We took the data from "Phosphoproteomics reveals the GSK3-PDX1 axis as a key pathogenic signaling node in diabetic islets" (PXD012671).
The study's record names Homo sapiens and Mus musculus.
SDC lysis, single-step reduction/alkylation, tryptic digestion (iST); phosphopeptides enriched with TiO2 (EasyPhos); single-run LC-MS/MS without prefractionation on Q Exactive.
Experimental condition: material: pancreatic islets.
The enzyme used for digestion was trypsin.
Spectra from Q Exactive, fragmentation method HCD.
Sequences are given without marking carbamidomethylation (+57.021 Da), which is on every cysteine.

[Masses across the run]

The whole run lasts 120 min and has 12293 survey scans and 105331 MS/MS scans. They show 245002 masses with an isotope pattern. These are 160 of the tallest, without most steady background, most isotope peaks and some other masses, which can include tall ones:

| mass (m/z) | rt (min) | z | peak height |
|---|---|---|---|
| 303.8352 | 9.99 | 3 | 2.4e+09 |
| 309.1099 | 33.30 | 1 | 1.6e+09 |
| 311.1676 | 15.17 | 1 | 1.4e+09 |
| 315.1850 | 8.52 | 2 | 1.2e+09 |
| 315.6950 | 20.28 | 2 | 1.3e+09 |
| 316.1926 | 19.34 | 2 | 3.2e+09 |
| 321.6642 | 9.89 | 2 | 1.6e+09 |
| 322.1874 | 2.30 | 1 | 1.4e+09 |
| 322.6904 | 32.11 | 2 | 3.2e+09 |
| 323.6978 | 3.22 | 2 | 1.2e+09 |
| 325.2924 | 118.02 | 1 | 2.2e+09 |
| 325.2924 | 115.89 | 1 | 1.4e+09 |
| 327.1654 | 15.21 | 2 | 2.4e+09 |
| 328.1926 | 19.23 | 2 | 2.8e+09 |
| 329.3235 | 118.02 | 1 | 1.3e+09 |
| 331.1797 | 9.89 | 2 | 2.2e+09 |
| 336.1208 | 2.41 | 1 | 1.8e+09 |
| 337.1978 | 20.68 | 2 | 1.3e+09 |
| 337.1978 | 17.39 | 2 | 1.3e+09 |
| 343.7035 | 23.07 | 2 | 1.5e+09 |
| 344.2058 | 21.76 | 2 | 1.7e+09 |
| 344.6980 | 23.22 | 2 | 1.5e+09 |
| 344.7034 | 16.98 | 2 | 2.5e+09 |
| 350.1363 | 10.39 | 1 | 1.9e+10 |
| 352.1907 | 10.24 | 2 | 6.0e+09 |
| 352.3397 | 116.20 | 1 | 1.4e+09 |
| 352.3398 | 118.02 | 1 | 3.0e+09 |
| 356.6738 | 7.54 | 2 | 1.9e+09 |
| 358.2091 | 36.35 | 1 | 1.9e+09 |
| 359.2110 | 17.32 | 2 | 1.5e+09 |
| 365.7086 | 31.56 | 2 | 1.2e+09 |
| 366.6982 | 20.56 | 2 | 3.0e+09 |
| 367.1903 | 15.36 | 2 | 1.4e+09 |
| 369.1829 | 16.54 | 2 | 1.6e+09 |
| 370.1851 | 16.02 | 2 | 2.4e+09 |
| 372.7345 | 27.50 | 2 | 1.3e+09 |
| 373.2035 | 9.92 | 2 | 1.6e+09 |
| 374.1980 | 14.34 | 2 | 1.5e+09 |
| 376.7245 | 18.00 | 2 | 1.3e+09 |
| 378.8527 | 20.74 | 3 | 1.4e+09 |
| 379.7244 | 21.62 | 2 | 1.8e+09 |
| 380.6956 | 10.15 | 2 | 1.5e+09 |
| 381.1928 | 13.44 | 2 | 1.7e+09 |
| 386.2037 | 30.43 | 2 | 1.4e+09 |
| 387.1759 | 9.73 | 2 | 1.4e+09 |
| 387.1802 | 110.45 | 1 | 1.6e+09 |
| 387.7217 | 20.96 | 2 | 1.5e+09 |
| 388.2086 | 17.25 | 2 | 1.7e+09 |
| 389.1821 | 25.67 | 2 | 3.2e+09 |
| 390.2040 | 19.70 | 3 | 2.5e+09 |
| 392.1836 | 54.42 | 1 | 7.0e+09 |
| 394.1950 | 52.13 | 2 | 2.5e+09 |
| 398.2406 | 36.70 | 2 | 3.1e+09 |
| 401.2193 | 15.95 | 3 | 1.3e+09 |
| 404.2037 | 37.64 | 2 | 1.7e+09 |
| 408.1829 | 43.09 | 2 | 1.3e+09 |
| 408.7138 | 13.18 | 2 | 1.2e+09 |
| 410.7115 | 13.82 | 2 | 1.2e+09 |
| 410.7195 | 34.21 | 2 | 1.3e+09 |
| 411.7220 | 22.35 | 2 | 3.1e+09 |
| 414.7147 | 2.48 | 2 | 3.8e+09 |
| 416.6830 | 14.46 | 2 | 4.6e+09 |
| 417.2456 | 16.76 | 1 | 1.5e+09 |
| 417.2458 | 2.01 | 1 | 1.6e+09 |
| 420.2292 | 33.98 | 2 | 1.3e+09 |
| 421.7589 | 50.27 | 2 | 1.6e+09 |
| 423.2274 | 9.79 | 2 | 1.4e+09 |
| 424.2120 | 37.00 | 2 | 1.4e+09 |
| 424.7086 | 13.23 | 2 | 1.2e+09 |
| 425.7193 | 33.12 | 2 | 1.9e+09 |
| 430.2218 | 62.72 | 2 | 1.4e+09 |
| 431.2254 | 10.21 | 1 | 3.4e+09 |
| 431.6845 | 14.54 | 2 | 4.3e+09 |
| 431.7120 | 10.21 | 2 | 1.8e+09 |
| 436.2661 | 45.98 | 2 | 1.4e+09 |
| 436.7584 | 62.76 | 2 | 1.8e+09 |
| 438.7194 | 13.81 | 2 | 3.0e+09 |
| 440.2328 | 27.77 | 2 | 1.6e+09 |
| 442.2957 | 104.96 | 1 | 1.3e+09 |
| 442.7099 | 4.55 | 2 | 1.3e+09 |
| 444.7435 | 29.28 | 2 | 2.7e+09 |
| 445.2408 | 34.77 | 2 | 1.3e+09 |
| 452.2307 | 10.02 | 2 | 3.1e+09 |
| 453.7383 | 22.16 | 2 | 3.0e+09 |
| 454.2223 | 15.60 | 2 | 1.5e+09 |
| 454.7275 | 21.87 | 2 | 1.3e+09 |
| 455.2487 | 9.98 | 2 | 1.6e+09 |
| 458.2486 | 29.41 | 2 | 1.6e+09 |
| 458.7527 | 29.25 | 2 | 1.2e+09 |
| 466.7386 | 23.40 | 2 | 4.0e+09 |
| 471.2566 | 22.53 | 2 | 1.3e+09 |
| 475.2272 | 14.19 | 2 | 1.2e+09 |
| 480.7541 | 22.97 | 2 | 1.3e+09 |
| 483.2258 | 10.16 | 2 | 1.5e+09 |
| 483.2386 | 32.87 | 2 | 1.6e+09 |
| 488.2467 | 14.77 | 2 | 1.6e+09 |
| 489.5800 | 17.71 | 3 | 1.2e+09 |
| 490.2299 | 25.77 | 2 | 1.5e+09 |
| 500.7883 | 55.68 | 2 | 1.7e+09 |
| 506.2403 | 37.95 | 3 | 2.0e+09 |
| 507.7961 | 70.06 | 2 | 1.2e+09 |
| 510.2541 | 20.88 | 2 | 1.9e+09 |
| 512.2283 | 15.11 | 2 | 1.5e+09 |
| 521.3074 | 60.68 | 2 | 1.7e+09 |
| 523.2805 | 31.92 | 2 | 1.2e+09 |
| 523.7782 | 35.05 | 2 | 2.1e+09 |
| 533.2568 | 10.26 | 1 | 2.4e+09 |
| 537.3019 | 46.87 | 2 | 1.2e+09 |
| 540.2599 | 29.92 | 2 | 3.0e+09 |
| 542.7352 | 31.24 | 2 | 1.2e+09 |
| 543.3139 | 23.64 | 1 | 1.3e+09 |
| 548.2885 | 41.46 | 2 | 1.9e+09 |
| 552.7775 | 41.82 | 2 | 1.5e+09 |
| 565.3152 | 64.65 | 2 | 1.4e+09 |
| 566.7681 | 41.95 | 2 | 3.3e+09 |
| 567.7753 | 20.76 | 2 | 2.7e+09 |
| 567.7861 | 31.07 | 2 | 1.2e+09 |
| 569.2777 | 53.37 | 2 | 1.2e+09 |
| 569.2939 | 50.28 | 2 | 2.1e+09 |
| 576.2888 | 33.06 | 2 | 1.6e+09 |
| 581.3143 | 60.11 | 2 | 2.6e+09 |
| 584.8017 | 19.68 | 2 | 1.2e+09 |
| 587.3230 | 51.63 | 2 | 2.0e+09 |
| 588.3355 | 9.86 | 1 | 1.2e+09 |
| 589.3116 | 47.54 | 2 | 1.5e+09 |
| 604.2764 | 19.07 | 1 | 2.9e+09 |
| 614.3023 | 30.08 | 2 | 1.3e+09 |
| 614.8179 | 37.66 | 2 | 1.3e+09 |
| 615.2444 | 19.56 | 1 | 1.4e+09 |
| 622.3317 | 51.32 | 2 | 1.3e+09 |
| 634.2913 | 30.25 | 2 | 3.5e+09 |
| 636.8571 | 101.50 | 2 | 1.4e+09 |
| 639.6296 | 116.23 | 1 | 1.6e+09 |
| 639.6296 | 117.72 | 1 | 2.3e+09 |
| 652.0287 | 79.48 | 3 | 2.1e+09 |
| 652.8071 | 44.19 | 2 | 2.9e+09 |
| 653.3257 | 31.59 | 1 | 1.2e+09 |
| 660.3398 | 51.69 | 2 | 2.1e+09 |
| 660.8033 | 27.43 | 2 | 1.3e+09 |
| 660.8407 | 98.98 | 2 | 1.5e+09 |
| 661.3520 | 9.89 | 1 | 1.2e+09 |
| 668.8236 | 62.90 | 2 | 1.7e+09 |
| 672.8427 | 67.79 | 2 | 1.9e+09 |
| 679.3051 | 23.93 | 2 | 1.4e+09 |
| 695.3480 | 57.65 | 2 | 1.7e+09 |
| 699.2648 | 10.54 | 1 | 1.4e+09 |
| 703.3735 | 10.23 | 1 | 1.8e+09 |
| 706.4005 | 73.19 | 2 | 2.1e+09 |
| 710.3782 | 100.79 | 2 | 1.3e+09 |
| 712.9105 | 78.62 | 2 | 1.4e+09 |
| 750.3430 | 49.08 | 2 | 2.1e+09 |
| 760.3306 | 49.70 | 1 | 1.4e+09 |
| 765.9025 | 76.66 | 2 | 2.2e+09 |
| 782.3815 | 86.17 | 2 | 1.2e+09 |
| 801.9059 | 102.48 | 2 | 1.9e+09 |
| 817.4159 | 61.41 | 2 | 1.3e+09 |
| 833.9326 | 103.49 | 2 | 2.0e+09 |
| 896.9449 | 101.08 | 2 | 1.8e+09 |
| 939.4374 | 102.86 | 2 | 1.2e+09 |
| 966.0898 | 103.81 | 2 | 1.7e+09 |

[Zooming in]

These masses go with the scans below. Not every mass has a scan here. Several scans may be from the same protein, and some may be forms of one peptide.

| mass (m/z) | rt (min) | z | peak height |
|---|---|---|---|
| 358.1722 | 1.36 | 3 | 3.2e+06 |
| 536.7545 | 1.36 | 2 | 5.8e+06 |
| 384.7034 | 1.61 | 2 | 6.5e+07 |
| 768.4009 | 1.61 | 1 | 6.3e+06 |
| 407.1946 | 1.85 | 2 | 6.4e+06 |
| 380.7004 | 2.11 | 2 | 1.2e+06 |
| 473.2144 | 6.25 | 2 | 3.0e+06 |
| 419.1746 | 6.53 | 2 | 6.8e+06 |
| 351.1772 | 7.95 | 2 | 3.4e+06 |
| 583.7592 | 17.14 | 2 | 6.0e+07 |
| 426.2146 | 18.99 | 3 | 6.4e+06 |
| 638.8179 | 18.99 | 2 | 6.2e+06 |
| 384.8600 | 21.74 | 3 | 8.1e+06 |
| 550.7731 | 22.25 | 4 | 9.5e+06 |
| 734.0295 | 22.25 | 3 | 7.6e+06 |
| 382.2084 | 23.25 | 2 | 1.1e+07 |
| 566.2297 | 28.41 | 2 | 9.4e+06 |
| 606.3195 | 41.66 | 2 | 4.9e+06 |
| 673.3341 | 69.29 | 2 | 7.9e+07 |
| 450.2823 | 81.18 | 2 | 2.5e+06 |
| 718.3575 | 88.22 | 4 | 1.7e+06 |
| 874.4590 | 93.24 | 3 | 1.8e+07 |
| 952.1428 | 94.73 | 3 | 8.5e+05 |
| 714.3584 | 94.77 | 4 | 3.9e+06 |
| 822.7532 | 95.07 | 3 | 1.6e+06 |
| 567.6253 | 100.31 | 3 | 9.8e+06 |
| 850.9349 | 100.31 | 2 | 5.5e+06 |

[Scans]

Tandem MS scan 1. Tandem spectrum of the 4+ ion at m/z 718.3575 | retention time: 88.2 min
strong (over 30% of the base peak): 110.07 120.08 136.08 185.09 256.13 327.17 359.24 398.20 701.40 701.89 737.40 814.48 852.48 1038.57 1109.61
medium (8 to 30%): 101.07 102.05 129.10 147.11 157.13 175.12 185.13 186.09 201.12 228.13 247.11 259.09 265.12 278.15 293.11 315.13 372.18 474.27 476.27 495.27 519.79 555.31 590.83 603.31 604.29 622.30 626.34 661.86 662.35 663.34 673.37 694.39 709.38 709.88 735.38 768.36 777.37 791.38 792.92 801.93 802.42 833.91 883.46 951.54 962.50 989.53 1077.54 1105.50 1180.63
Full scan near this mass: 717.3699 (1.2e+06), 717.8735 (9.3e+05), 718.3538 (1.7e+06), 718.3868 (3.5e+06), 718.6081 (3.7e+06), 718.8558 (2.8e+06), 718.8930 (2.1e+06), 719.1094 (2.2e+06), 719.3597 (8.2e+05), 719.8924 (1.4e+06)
Best candidate: LATM[Oxidation]MVQGQEYEAGGSVIHPLNLHMK
Certainty: 50%
Not ruled out: LATMM[Oxidation]VQGQEYEAGGSVIHPLNLHMK (35%)
Protein: Prenylcysteine oxidase 1 (PCYOX1, Q9UHG3)
Fragment assignments, assuming the first:
y1: 147.11
y2: 278.15
y7: 852.48
y8: 989.53
y8²⁺: 495.27
y12²⁺: 673.37
y13²⁺: 701.89
y14²⁺: 737.40
y15²⁺: 801.93
y16²⁺: 883.46
b2: 185.13
b7: 791.38
b10: 1105.50
y1-H2O: 129.10
y15-H2O²⁺: 792.92
a2: 157.13
internal AGG: 186.09
internal GQE: 315.13
imm. Q: 101.07
imm. E: 102.05
imm. H: 110.07
imm. Y: 136.08

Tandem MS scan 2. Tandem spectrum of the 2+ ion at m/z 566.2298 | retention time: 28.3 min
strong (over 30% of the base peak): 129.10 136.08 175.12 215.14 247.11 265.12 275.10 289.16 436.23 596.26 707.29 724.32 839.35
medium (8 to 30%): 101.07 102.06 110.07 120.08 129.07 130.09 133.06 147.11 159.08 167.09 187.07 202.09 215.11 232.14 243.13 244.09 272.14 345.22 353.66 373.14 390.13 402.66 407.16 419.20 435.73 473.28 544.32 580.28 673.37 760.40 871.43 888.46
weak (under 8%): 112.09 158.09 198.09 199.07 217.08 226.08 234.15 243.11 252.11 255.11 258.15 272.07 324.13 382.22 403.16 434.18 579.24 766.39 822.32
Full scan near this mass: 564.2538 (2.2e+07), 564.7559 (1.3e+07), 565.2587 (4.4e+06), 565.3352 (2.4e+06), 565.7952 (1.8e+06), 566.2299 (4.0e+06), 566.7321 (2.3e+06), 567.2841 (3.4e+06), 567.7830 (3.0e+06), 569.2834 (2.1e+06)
Best candidate: EYDQCFNR
Certainty: 99%
Protein: TP53-regulated inhibitor of apoptosis 1 (TRIAP1, O43715)
Fragment assignments:
y1: 175.12
y2: 289.16
y3: 436.23
y4: 596.26
y5: 724.32
y6: 839.35
y1-NH3: 158.09
y2-NH3: 272.14
y3-NH3: 419.20
y4-NH3: 579.24
y5-NH3: 707.29
y6-NH3: 822.32
b2-H2O: 275.10
b3-H2O: 390.13
a1: 102.06
a2: 265.12
internal DQ: 244.09
internal YDQ: 407.16
imm. Q: 101.07
imm. R-NH3: 112.09
imm. F: 120.08
imm. Y: 136.08

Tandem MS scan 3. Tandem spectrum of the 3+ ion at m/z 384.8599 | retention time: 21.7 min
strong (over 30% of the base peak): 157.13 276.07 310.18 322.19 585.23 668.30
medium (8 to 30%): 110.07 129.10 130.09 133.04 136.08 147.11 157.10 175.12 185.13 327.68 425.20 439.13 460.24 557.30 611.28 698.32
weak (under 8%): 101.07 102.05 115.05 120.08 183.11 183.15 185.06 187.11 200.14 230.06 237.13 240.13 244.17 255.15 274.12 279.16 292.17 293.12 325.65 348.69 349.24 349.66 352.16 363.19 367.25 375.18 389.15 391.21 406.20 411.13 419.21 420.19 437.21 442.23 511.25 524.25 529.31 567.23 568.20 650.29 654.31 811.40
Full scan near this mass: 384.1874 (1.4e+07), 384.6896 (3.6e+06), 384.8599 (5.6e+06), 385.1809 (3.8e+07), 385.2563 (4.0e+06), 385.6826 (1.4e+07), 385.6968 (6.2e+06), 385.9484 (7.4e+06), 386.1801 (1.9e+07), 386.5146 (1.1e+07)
Best candidate: GGNIDVHPSEK
Certainty: 90%
Protein: Kinesin-associated protein 3 (KIFAP3, Q92845)
Fragment assignments:
y1: 147.11
y3: 363.19
y4: 460.24
y6²⁺: 348.69
y7: 811.40
y7²⁺: 406.20
b2: 115.05
y1-H2O: 129.10
y1-NH3: 130.09
y4-H2O: 442.23
y9-NH3²⁺: 511.25
imm. E: 102.05
imm. H: 110.07

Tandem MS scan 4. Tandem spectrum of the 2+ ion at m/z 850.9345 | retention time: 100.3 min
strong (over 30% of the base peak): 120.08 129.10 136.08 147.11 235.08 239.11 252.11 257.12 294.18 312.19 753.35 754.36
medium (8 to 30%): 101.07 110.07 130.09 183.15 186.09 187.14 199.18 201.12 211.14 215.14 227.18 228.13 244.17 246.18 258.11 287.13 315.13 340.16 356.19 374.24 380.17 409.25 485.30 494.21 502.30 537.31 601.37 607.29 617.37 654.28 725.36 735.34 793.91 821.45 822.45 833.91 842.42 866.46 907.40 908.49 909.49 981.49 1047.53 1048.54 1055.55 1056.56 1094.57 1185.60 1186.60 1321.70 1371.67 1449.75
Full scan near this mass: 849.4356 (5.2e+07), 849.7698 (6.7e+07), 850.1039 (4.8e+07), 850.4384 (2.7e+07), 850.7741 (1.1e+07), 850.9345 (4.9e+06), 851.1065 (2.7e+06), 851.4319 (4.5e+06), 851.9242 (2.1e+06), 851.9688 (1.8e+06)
Best candidate: NHQNLLDSLEQYVK
Certainty: 99%
Protein: Ubiquitin carboxyl-terminal hydrolase 9X (USP9X, Q93008) (or a close relative)
Fragment assignments:
y1: 147.11
y2: 246.18
y3: 409.25
y4: 537.31
y7: 866.46
y8: 981.49
y9: 1094.57
y11: 1321.70
y12: 1449.75
y13²⁺: 793.91
b2: 252.11
b3: 380.17
b4: 494.21
b5: 607.29
y1-H2O: 129.10
y1-NH3: 130.09
b2-NH3: 235.08
precursor-NH3²⁺: 842.42
imm. Q: 101.07
imm. H: 110.07
imm. Y: 136.08
Probable co-eluting peptide: THTQDAVPLTLGQEFSGYVQQVK, charge 3, m/z 849.44; its peaks: b2 239.11, b3 340.16, y4 502.30, y5 601.37, b6 654.28, b7 753.35, y7 821.45, y8 908.49, y9 1055.55

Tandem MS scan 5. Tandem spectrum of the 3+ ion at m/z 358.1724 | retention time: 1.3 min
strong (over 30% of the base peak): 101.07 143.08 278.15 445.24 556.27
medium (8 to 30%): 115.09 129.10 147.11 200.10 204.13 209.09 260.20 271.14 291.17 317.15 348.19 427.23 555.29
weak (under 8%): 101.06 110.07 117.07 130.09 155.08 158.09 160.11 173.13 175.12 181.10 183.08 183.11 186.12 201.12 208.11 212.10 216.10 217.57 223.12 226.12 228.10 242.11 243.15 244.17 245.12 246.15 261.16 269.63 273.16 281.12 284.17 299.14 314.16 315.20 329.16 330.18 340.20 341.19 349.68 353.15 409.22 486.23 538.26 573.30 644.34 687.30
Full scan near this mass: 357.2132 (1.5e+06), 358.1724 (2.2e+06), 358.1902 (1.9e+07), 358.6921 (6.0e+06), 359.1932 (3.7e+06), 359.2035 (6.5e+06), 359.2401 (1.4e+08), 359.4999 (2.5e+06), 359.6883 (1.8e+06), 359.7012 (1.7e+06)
Best candidate: ASQVSNSDHK
Certainty: 90%
Protein: N-terminal kinase-like protein (SCYL1, Q96KG9)
Fragment assignments:
y1: 147.11
y2: 284.17
y3²⁺: 200.10
y4: 486.23
y6: 687.30
y1-H2O: 129.10
y1-NH3: 130.09
imm. Q: 101.07
imm. H: 110.07

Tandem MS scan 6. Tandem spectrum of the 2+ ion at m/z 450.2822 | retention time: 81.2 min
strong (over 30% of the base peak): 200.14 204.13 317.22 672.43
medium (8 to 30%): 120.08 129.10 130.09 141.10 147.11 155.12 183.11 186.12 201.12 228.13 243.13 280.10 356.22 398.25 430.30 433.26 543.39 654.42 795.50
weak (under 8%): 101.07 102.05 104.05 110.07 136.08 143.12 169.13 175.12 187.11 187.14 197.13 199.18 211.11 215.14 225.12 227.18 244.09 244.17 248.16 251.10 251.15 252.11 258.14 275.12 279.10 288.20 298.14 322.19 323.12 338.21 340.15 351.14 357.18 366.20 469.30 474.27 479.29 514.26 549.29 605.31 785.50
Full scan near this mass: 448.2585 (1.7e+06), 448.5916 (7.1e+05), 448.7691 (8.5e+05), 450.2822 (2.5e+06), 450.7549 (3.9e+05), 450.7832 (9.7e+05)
Best candidate: VQELLLGK
Certainty: 99%
Protein: RING finger protein 112 (Rnf112, Q96DY5, Mus musculus)
Fragment assignments:
y1: 147.11
y2: 204.13
y3: 317.22
y4: 430.30
y5: 543.39
y6: 672.43
b2: 228.13
b3: 357.18
y1-H2O: 129.10
y1-NH3: 130.09
y2-H2O: 186.12
y2-NH3: 187.11
y6-H2O: 654.42
b2-NH3: 211.11
b3-NH3: 340.15
a2: 200.14
internal LL-CO: 199.18
internal EL-CO: 215.14
internal EL-H2O: 225.12
internal LL: 227.18
internal EL: 243.13
internal ELL-H2O: 338.21
internal ELL: 356.22
internal ELLL: 469.30
imm. Q: 101.07
imm. E: 102.05

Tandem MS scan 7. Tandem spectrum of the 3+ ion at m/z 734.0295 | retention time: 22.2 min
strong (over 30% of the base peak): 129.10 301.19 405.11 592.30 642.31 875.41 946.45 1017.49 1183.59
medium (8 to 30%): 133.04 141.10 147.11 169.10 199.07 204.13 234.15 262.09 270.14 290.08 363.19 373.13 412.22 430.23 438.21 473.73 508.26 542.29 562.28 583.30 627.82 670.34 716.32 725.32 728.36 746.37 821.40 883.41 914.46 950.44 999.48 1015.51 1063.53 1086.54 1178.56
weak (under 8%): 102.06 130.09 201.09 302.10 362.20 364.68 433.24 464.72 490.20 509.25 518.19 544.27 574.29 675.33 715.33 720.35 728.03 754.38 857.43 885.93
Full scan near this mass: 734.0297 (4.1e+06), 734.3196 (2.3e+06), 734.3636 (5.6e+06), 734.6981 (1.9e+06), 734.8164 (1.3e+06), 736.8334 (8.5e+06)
Best candidate: KGEGTTTAEAAPATGSKPDEPGK
Certainty: 99%
Protein: Neuromodulin (GAP43, P17677)
Fragment assignments:
y1: 147.11
y2: 204.13
y3: 301.19
y4: 430.23
y6: 642.31
y8: 857.43
y9: 914.46
y10: 1015.51
y10²⁺: 508.26
y11: 1086.54
y12: 1183.59
y12²⁺: 592.30
y13²⁺: 627.82
b7: 675.33
b8: 746.37
b9: 875.41
b9²⁺: 438.21
b10: 946.45
b10²⁺: 473.73
b11: 1017.49
b11²⁺: 509.25
b19²⁺: 885.93
b20²⁺: 950.44
y1-H2O: 129.10
y1-NH3: 130.09
y4-H2O: 412.22
y12-H2O²⁺: 583.30
y16-H2O²⁺: 754.38
b2-NH3: 169.10
b8-H2O²⁺: 364.68
b10-H2O²⁺: 464.72
b11-H2O: 999.48
precursor-H2O³⁺: 728.03
precursor-NH3³⁺: 728.36
internal AE: 201.09
internal PAT: 270.14
internal PATGSK: 542.29
imm. E: 102.06

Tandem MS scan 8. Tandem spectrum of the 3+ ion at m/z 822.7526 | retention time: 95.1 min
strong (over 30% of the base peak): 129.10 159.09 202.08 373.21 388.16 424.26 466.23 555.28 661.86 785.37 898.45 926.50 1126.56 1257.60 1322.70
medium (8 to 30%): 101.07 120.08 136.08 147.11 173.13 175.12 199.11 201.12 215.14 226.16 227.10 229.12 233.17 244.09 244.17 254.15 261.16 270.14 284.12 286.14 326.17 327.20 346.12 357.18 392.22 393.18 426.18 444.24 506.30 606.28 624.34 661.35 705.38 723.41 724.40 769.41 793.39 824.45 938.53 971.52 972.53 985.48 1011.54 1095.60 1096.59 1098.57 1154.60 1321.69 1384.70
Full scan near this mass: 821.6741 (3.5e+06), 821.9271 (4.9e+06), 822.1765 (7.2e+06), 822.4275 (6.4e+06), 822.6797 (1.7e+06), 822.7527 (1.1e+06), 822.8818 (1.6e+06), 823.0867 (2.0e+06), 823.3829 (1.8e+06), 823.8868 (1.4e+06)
Best candidate: MKEEQVQGPVELLSIPEDAPEK
Certainty: 90%
Protein: ESF1 homolog (ESF1, Q9H501)
Fragment assignments:
y1: 147.11
y3: 373.21
y4: 444.24
y7: 785.37
y7²⁺: 393.18
y8: 898.45
y9: 985.48
y10: 1098.57
b10: 1126.56
y1-H2O: 129.10
y12-H2O: 1322.70
internal GPV: 254.15
internal DAP: 284.12
internal PVE: 326.17
internal EQV: 357.18
imm. Q: 101.07

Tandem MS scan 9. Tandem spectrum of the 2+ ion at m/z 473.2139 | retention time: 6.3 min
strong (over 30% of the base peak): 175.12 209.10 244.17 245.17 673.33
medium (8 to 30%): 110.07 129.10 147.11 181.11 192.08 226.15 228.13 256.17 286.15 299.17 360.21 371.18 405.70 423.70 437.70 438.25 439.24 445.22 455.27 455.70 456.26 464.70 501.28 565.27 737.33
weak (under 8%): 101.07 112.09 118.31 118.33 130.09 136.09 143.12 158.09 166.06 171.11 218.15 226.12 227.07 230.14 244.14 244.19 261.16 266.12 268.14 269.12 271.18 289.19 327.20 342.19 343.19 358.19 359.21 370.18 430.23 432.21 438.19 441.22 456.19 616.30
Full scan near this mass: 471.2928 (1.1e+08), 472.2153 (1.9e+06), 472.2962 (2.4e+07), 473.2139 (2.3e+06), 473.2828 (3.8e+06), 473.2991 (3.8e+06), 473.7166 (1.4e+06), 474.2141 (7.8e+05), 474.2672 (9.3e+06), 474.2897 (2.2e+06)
Best candidate: AHGN[Deamidated]SGM[Oxidation]VR
Certainty: 98%
Protein: Large ribosomal subunit protein eL33 (RPL35A, P18077)
Fragment assignments:
y1: 175.12
y5: 565.27
y7: 737.33
y8²⁺: 437.70
b2: 209.10
b3: 266.12
y1-NH3: 158.09
y5-CH4SO: 501.28
y6-CH4SO: 616.30
y7-CH4SO: 673.33
y8-CH4SO²⁺: 405.70
a2: 181.11
precursor-CH4SO²⁺: 441.22
precursor-NH3²⁺: 464.70
imm. H: 110.07
imm. R-NH3: 112.09

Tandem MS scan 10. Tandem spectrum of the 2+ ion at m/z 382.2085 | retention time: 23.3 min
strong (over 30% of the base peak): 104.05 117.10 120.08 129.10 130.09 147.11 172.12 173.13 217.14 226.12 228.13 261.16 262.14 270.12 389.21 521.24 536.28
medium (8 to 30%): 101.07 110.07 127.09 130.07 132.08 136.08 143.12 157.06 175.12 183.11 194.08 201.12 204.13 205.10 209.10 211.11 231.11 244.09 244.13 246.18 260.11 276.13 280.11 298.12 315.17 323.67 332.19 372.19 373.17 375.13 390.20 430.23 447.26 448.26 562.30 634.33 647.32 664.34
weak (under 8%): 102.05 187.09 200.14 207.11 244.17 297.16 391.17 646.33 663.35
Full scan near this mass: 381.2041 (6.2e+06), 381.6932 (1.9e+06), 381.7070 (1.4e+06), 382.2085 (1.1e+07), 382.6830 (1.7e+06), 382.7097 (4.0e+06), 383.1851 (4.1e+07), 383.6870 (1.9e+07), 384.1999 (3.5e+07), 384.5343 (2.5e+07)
Best candidate: VQFGANK
Certainty: 99%
Protein: Ubiquitin-conjugating enzyme E2 Q1 (UBE2Q1, Q7Z7E8) (or a close relative)
Fragment assignments:
y1: 147.11
y2: 261.16
y3: 332.19
y4: 389.21
y5: 536.28
y6: 664.34
b2: 228.13
y1-H2O: 129.10
y1-NH3: 130.09
y2-NH3: 244.13
y3-NH3: 315.17
y4-NH3: 372.19
y6-NH3: 647.32
b2-NH3: 211.11
a2: 200.14
imm. Q: 101.07
imm. F: 120.08

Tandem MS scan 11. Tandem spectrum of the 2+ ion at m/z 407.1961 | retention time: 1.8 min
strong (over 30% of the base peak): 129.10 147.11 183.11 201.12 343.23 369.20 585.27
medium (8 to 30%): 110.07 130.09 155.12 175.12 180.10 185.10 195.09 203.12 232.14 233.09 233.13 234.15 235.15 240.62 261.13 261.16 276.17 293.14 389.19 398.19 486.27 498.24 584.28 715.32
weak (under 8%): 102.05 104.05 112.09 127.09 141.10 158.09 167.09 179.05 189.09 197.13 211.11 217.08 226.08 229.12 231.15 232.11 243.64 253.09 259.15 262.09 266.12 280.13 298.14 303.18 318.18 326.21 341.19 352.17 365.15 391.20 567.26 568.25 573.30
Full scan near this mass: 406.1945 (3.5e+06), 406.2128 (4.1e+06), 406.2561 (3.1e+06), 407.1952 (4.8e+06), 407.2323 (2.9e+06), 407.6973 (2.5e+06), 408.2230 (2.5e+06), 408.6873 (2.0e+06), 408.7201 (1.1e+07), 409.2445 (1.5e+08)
Best candidate: EVSEHGR
Certainty: 98%
Protein: Ubiquitin carboxyl-terminal hydrolase 9X (USP9X, Q93008) (or a close relative)
Fragment assignments:
y1: 175.12
y2: 232.14
y3: 369.20
y4: 498.24
y5: 585.27
y5²⁺: 293.14
b2: 229.12
y1-NH3: 158.09
y3-NH3: 352.17
y4-H2O²⁺: 240.62
y5-H2O: 567.26
y5-NH3: 568.25
b2-H2O: 211.11
b3-H2O: 298.14
a1: 102.05
a2: 201.12
precursor-H2O²⁺: 398.19
imm. H: 110.07
imm. R-NH3: 112.09

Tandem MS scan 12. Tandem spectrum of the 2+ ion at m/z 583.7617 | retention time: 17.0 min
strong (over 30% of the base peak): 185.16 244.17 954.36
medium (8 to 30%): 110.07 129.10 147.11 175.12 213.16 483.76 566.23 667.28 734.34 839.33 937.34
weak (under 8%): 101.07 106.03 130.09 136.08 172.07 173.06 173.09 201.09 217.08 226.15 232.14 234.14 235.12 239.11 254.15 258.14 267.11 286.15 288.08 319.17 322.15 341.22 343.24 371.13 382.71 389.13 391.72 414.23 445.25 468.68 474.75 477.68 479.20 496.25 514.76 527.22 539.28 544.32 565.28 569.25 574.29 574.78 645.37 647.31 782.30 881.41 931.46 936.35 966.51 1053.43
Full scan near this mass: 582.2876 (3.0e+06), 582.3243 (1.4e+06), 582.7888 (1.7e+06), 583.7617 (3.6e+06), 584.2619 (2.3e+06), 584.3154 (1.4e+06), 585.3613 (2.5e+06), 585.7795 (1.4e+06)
Best candidate: GNNFSGQEASR
Certainty: 90%
Protein: Zinc finger and SCAN domain-containing protein 31 (ZSCAN31, Q96LW9)
Fragment assignments:
y1: 175.12
y6: 647.31
y7: 734.34
y8: 881.41
b2: 172.07
imm. Q: 101.07

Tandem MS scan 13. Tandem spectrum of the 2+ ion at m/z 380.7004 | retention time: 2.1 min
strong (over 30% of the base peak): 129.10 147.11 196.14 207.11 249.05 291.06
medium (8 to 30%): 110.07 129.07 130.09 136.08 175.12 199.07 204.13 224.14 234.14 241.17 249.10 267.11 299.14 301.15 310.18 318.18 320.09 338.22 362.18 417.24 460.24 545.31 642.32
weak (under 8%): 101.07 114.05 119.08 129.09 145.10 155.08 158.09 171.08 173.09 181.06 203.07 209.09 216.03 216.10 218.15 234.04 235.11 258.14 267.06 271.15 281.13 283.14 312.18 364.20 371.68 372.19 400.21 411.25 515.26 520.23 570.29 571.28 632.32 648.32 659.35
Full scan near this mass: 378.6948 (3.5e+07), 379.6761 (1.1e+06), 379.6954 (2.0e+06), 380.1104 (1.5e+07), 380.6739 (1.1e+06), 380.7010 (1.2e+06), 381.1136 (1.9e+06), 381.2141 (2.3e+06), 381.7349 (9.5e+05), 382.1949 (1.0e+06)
Best candidate: TNGAVNGK
Certainty: 99%
Protein: Lysosomal acid glucosylceramidase (GBA1, P04062)
Fragment assignments:
y1: 147.11
y2: 204.13
y3: 318.18
y4: 417.24
y6: 545.31
y7: 659.35
b2: 216.10
y1-H2O: 129.10
y1-NH3: 130.09
y3-NH3: 301.15
y7-NH3: 642.32
b2-NH3: 199.07
precursor-NH3²⁺: 372.19

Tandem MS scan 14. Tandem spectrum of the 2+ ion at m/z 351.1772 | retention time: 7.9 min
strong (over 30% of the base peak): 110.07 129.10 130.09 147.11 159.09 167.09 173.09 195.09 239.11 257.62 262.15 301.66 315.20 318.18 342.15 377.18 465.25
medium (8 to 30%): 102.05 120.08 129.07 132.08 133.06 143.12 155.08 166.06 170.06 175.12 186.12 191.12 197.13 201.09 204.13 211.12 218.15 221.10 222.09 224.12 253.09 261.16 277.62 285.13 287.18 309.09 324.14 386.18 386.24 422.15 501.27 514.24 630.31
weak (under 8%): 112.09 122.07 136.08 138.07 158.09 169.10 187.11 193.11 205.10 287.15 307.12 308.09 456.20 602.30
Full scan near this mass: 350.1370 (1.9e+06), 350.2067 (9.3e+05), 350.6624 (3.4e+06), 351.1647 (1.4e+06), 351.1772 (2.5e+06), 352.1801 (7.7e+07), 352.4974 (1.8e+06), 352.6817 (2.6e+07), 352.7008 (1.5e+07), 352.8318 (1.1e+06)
Best candidate: AEDAPAK
Certainty: 90%
Protein: Neuromodulin (GAP43, P17677)
Fragment assignments:
y1: 147.11
y2: 218.15
y3: 315.20
y4: 386.24
y5: 501.27
y6: 630.31
b2: 201.09
y1-H2O: 129.10
y1-NH3: 130.09
a2: 173.09
imm. E: 102.05

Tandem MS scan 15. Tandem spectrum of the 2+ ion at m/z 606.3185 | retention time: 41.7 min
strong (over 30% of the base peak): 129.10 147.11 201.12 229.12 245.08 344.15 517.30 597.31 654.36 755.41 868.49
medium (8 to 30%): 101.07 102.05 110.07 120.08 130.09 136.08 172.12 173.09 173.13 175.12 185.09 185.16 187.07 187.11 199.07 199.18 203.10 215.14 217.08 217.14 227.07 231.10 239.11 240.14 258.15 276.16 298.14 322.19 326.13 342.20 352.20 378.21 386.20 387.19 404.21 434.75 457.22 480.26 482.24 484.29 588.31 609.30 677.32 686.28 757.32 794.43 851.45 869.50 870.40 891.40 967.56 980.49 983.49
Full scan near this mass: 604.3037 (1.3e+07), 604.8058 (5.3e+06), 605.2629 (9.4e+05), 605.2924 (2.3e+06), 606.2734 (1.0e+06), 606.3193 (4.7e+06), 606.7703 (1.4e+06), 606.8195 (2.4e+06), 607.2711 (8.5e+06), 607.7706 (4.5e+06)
Best candidate: EDVITHLQEK
Certainty: 99%
Protein: Golgin subfamily A member 1 (GOLGA1, Q92805)
Fragment assignments:
y1: 147.11
y2: 276.16
y3: 404.21
y4: 517.30
y5: 654.36
y6: 755.41
y6²⁺: 378.21
y7: 868.49
y7²⁺: 434.75
y8: 967.56
y8²⁺: 484.29
b2: 245.08
b3: 344.15
y1-H2O: 129.10
y1-NH3: 130.09
y2-H2O: 258.15
y3-H2O: 386.20
y3-NH3: 387.19
b2-H2O: 227.07
b3-H2O: 326.13
b6-H2O: 677.32
a1: 102.05
a2: 217.08
precursor-H2O²⁺: 597.31
internal IT: 215.14
internal TH: 239.11
internal ITH: 352.20
internal THLQ: 480.26
imm. Q: 101.07
imm. H: 110.07

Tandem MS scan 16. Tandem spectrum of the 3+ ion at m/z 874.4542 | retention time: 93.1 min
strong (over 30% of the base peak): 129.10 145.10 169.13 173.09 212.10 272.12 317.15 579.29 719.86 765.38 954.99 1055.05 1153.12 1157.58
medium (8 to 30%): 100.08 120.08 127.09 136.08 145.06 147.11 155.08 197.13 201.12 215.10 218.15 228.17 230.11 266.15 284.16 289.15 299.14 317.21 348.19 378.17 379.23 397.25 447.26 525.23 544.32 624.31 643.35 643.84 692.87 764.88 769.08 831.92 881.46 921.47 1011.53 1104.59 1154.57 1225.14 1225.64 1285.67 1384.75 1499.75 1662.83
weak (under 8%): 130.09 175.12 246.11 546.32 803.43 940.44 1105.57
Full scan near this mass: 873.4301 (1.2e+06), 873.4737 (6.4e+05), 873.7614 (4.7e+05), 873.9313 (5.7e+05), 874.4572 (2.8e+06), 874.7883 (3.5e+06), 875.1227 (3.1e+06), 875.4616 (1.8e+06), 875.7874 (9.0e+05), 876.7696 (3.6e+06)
Best candidate: ATGSPVSIFVYDVKPGAEEQTQVAK
Certainty: 99%
Protein: N-terminal kinase-like protein (SCYL1, Q96KG9)
Fragment assignments:
y1: 147.11
y2: 218.15
y3: 317.21
y5: 546.32
y7: 803.43
y11: 1157.58
y11²⁺: 579.29
y12: 1285.67
y13: 1384.75
y13²⁺: 692.87
y14: 1499.75
y15: 1662.83
y15²⁺: 831.92
y16²⁺: 881.46
y17²⁺: 954.99
y18²⁺: 1011.53
y19²⁺: 1055.05
y20²⁺: 1104.59
y21²⁺: 1153.12
y23²⁺: 1225.14
b2: 173.09
b3: 230.11
b4: 317.15
y1-H2O: 129.10
y1-NH3: 130.09
y2-NH3: 201.12
b2-H2O: 155.08
b3-H2O: 212.10
b4-H2O: 299.14
a2: 145.10
a4: 289.15
internal GS: 145.06
internal PV-CO: 169.13
internal PV: 197.13
internal DV: 215.10
internal VK: 228.17
internal TGS: 246.11
internal SPV-H2O: 266.15
internal SPV: 284.16
internal SIF: 348.19
internal VYD: 378.17
internal PVSI: 397.25
internal VSIF: 447.26
internal FVYD: 525.23
internal PVSIF: 544.32
imm. F: 120.08
imm. Y: 136.08
y23²⁺ 13C: 1225.64

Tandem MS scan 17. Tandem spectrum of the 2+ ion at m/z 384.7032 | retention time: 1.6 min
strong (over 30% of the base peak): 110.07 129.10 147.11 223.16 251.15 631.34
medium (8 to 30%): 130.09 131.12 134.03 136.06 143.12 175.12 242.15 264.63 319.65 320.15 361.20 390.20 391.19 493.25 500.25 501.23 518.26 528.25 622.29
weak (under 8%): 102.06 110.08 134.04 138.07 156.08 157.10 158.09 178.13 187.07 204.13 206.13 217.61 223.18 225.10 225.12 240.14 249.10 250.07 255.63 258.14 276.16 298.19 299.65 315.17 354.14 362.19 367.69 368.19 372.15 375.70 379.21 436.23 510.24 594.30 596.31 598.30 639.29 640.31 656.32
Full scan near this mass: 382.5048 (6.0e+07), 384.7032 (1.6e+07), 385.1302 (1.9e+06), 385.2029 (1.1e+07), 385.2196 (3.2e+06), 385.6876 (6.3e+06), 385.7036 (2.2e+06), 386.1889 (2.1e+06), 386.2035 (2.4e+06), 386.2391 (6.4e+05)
Best candidate: HLQGGEK
Certainty: 99%
Protein: Cell cycle and apoptosis regulator protein 2 (CCAR2, Q8N163)
Fragment assignments:
y1: 147.11
y2: 276.16
y4: 390.20
y5: 518.26
y6: 631.34
b2: 251.15
b3: 379.21
b4: 436.23
b5: 493.25
b6: 622.29
y1-H2O: 129.10
y1-NH3: 130.09
y2-H2O: 258.14
y3-H2O: 315.17
y5-H2O: 500.25
y5-NH3: 501.23
b3-H2O: 361.20
a2: 223.16
a6: 594.30
precursor-H2O²⁺: 375.70
internal GE: 187.07
internal LQ: 242.15
internal QGGE: 372.15
imm. E: 102.06
imm. H: 110.07

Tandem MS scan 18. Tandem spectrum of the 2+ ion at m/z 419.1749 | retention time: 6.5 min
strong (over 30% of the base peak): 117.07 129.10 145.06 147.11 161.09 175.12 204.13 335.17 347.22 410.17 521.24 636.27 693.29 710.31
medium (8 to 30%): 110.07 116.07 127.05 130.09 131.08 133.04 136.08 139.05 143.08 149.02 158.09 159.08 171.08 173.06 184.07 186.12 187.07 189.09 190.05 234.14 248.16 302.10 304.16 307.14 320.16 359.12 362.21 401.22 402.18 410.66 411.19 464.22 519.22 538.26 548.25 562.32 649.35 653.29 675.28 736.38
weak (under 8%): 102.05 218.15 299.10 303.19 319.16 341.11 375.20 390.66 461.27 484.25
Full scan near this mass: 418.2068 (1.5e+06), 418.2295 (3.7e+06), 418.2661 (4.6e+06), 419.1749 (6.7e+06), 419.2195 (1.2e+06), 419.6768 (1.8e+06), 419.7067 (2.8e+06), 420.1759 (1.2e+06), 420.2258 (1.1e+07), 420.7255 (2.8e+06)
Best candidate: GSGDGEMGK
Certainty: 99%
Protein: GDP-mannose 4,6 dehydratase (GMDS, O60547)
Fragment assignments:
y1: 147.11
y2: 204.13
y3: 335.17
y4: 464.22
y5: 521.24
y6: 636.27
y7: 693.29
y8²⁺: 390.66
b2: 145.06
y1-H2O: 129.10
y1-NH3: 130.09
y2-H2O: 186.12
y7-H2O: 675.28
b2-H2O: 127.05
b3-H2O: 184.07
b4-H2O: 299.10
a2: 117.07
precursor-H2O²⁺: 410.17
precursor-NH3²⁺: 410.66
internal GE-CO: 159.08
internal GD: 173.06
internal GE: 187.07
internal DGE: 302.10
internal GDGE: 359.12
imm. E: 102.05

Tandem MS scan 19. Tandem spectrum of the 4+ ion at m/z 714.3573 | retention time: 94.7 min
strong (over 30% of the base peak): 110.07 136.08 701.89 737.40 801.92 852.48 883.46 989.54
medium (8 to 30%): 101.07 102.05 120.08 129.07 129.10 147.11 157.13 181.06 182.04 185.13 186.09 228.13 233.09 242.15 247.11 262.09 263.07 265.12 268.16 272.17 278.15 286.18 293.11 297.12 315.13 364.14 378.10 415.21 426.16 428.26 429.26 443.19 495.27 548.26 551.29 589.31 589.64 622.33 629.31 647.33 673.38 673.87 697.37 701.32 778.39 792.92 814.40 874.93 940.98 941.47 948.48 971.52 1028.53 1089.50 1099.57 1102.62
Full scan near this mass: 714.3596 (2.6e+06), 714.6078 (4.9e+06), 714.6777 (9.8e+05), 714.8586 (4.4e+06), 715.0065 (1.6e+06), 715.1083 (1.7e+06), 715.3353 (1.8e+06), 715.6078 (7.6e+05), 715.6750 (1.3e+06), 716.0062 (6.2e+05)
Best candidate: LATMMVQGQEYEAGGSVIHPLNLHMK
Certainty: 99%
Protein: Prenylcysteine oxidase 1 (PCYOX1, Q9UHG3)
Fragment assignments:
y1: 147.11
y2: 278.15
y3: 415.21
y7: 852.48
y8: 989.54
y8²⁺: 495.27
y9: 1102.62
y13²⁺: 701.89
y14²⁺: 737.40
y15²⁺: 801.92
y16²⁺: 883.46
y16³⁺: 589.31
b2: 185.13
b3: 286.18
b5: 548.26
b6: 647.33
b10: 1089.50
y1-H2O: 129.10
y15-H2O²⁺: 792.92
b3-H2O: 268.16
b6-H2O: 629.31
b8-H2O: 814.40
a2: 157.13
internal AG: 129.07
internal QG: 186.09
internal VQ: 228.13
internal TM: 233.09
internal EY-CO: 265.12
internal EY: 293.11
internal GQE-H2O: 297.12
internal GQE: 315.13
internal TMM: 364.14
internal QGQE: 443.19
imm. Q: 101.07
imm. E: 102.05
imm. H: 110.07
imm. Y: 136.08

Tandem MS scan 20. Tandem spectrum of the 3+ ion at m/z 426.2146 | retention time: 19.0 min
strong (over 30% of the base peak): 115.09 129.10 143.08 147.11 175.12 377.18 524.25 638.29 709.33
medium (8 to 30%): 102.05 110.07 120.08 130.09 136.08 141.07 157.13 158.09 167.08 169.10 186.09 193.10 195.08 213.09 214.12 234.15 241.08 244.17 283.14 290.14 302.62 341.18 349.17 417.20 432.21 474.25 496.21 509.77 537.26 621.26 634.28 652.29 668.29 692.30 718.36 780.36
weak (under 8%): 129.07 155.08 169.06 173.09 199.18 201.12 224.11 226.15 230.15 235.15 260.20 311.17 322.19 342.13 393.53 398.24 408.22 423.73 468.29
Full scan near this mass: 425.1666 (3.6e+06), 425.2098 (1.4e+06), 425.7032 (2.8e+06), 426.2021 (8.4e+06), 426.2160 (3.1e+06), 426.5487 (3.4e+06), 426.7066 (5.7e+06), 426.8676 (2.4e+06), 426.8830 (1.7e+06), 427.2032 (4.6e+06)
Best candidate: EEATKEEEAIK
Certainty: 90%
Protein: Cell cycle and apoptosis regulator protein 2 (CCAR2, Q8N163)
Fragment assignments:
y1: 147.11
y2: 260.20
y6: 718.36
y7²⁺: 423.73
y8²⁺: 474.25
y9²⁺: 509.77
y1-H2O: 129.10
y1-NH3: 130.09
b2-H2O: 241.08
a1: 102.05

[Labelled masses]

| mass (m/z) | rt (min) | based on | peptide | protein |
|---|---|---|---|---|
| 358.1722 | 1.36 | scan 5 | ASQVSNSDHK | SCYL1 |
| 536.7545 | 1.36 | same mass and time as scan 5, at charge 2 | ASQVSNSDHK | SCYL1 |
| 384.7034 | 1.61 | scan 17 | HLQGGEK | CCAR2 |
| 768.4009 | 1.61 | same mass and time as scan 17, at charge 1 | HLQGGEK | CCAR2 |
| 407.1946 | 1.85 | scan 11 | EVSEHGR | USP9X (or a close relative) |
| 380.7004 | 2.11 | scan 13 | TNGAVNGK | GBA1 |
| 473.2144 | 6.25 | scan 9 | AHGN[Deamidated]SGM[Oxidation]VR | RPL35A |
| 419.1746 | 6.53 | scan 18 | GSGDGEMGK | GMDS |
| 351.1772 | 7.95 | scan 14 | AEDAPAK | GAP43 |
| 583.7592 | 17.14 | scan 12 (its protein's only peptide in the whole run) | GNNFSGQEASR | ZSCAN31 (rests on one peptide) |
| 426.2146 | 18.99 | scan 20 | EEATKEEEAIK | CCAR2 |
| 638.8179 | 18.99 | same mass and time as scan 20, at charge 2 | EEATKEEEAIK | CCAR2 |
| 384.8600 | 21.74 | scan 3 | GGNIDVHPSEK | KIFAP3 |
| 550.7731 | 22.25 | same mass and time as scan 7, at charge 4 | KGEGTTTAEAAPATGSKPDEPGK | GAP43 |
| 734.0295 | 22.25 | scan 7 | KGEGTTTAEAAPATGSKPDEPGK | GAP43 |
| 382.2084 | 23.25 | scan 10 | VQFGANK | UBE2Q1 (or a close relative) |
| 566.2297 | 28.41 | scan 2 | EYDQCFNR | TRIAP1 |
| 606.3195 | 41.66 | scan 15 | EDVITHLQEK | GOLGA1 |
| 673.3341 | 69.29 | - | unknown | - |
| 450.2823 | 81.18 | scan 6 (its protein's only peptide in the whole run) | VQELLLGK | Rnf112 (rests on one peptide) |
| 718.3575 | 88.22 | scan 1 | LATM[Oxidation]MVQGQEYEAGGSVIHPLNLHMK (site uncertain) | PCYOX1 |
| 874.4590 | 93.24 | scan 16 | ATGSPVSIFVYDVKPGAEEQTQVAK | SCYL1 |
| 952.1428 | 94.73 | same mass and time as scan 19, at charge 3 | LATMMVQGQEYEAGGSVIHPLNLHMK | PCYOX1 |
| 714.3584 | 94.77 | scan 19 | LATMMVQGQEYEAGGSVIHPLNLHMK | PCYOX1 |
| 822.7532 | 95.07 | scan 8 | MKEEQVQGPVELLSIPEDAPEK | ESF1 |
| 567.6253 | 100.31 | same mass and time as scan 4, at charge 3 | NHQNLLDSLEQYVK | USP9X (or a close relative) |
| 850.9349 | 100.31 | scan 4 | NHQNLLDSLEQYVK | USP9X (or a close relative) |

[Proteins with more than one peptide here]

- Scans 4 and 11: 2 peptides of Ubiquitin carboxyl-terminal hydrolase 9X (USP9X, Q93008). These scans cover residues 1746-1759 and 2167-2173 of its 2554 residues. Each could also come from a close relative.
- Scans 5 and 16: 2 peptides of N-terminal kinase-like protein (SCYL1, Q96KG9). These scans cover residues 38-62 and 675-684 of its 808 residues.
- Scans 7 and 14: 2 peptides of Neuromodulin (GAP43, P17677). These scans cover residues 81-103 and 156-162 of its 238 residues.
- Scans 17 and 20: 2 peptides of Cell cycle and apoptosis regulator protein 2 (CCAR2, Q8N163). These scans cover residues 48-54 and 581-591 of its 923 residues.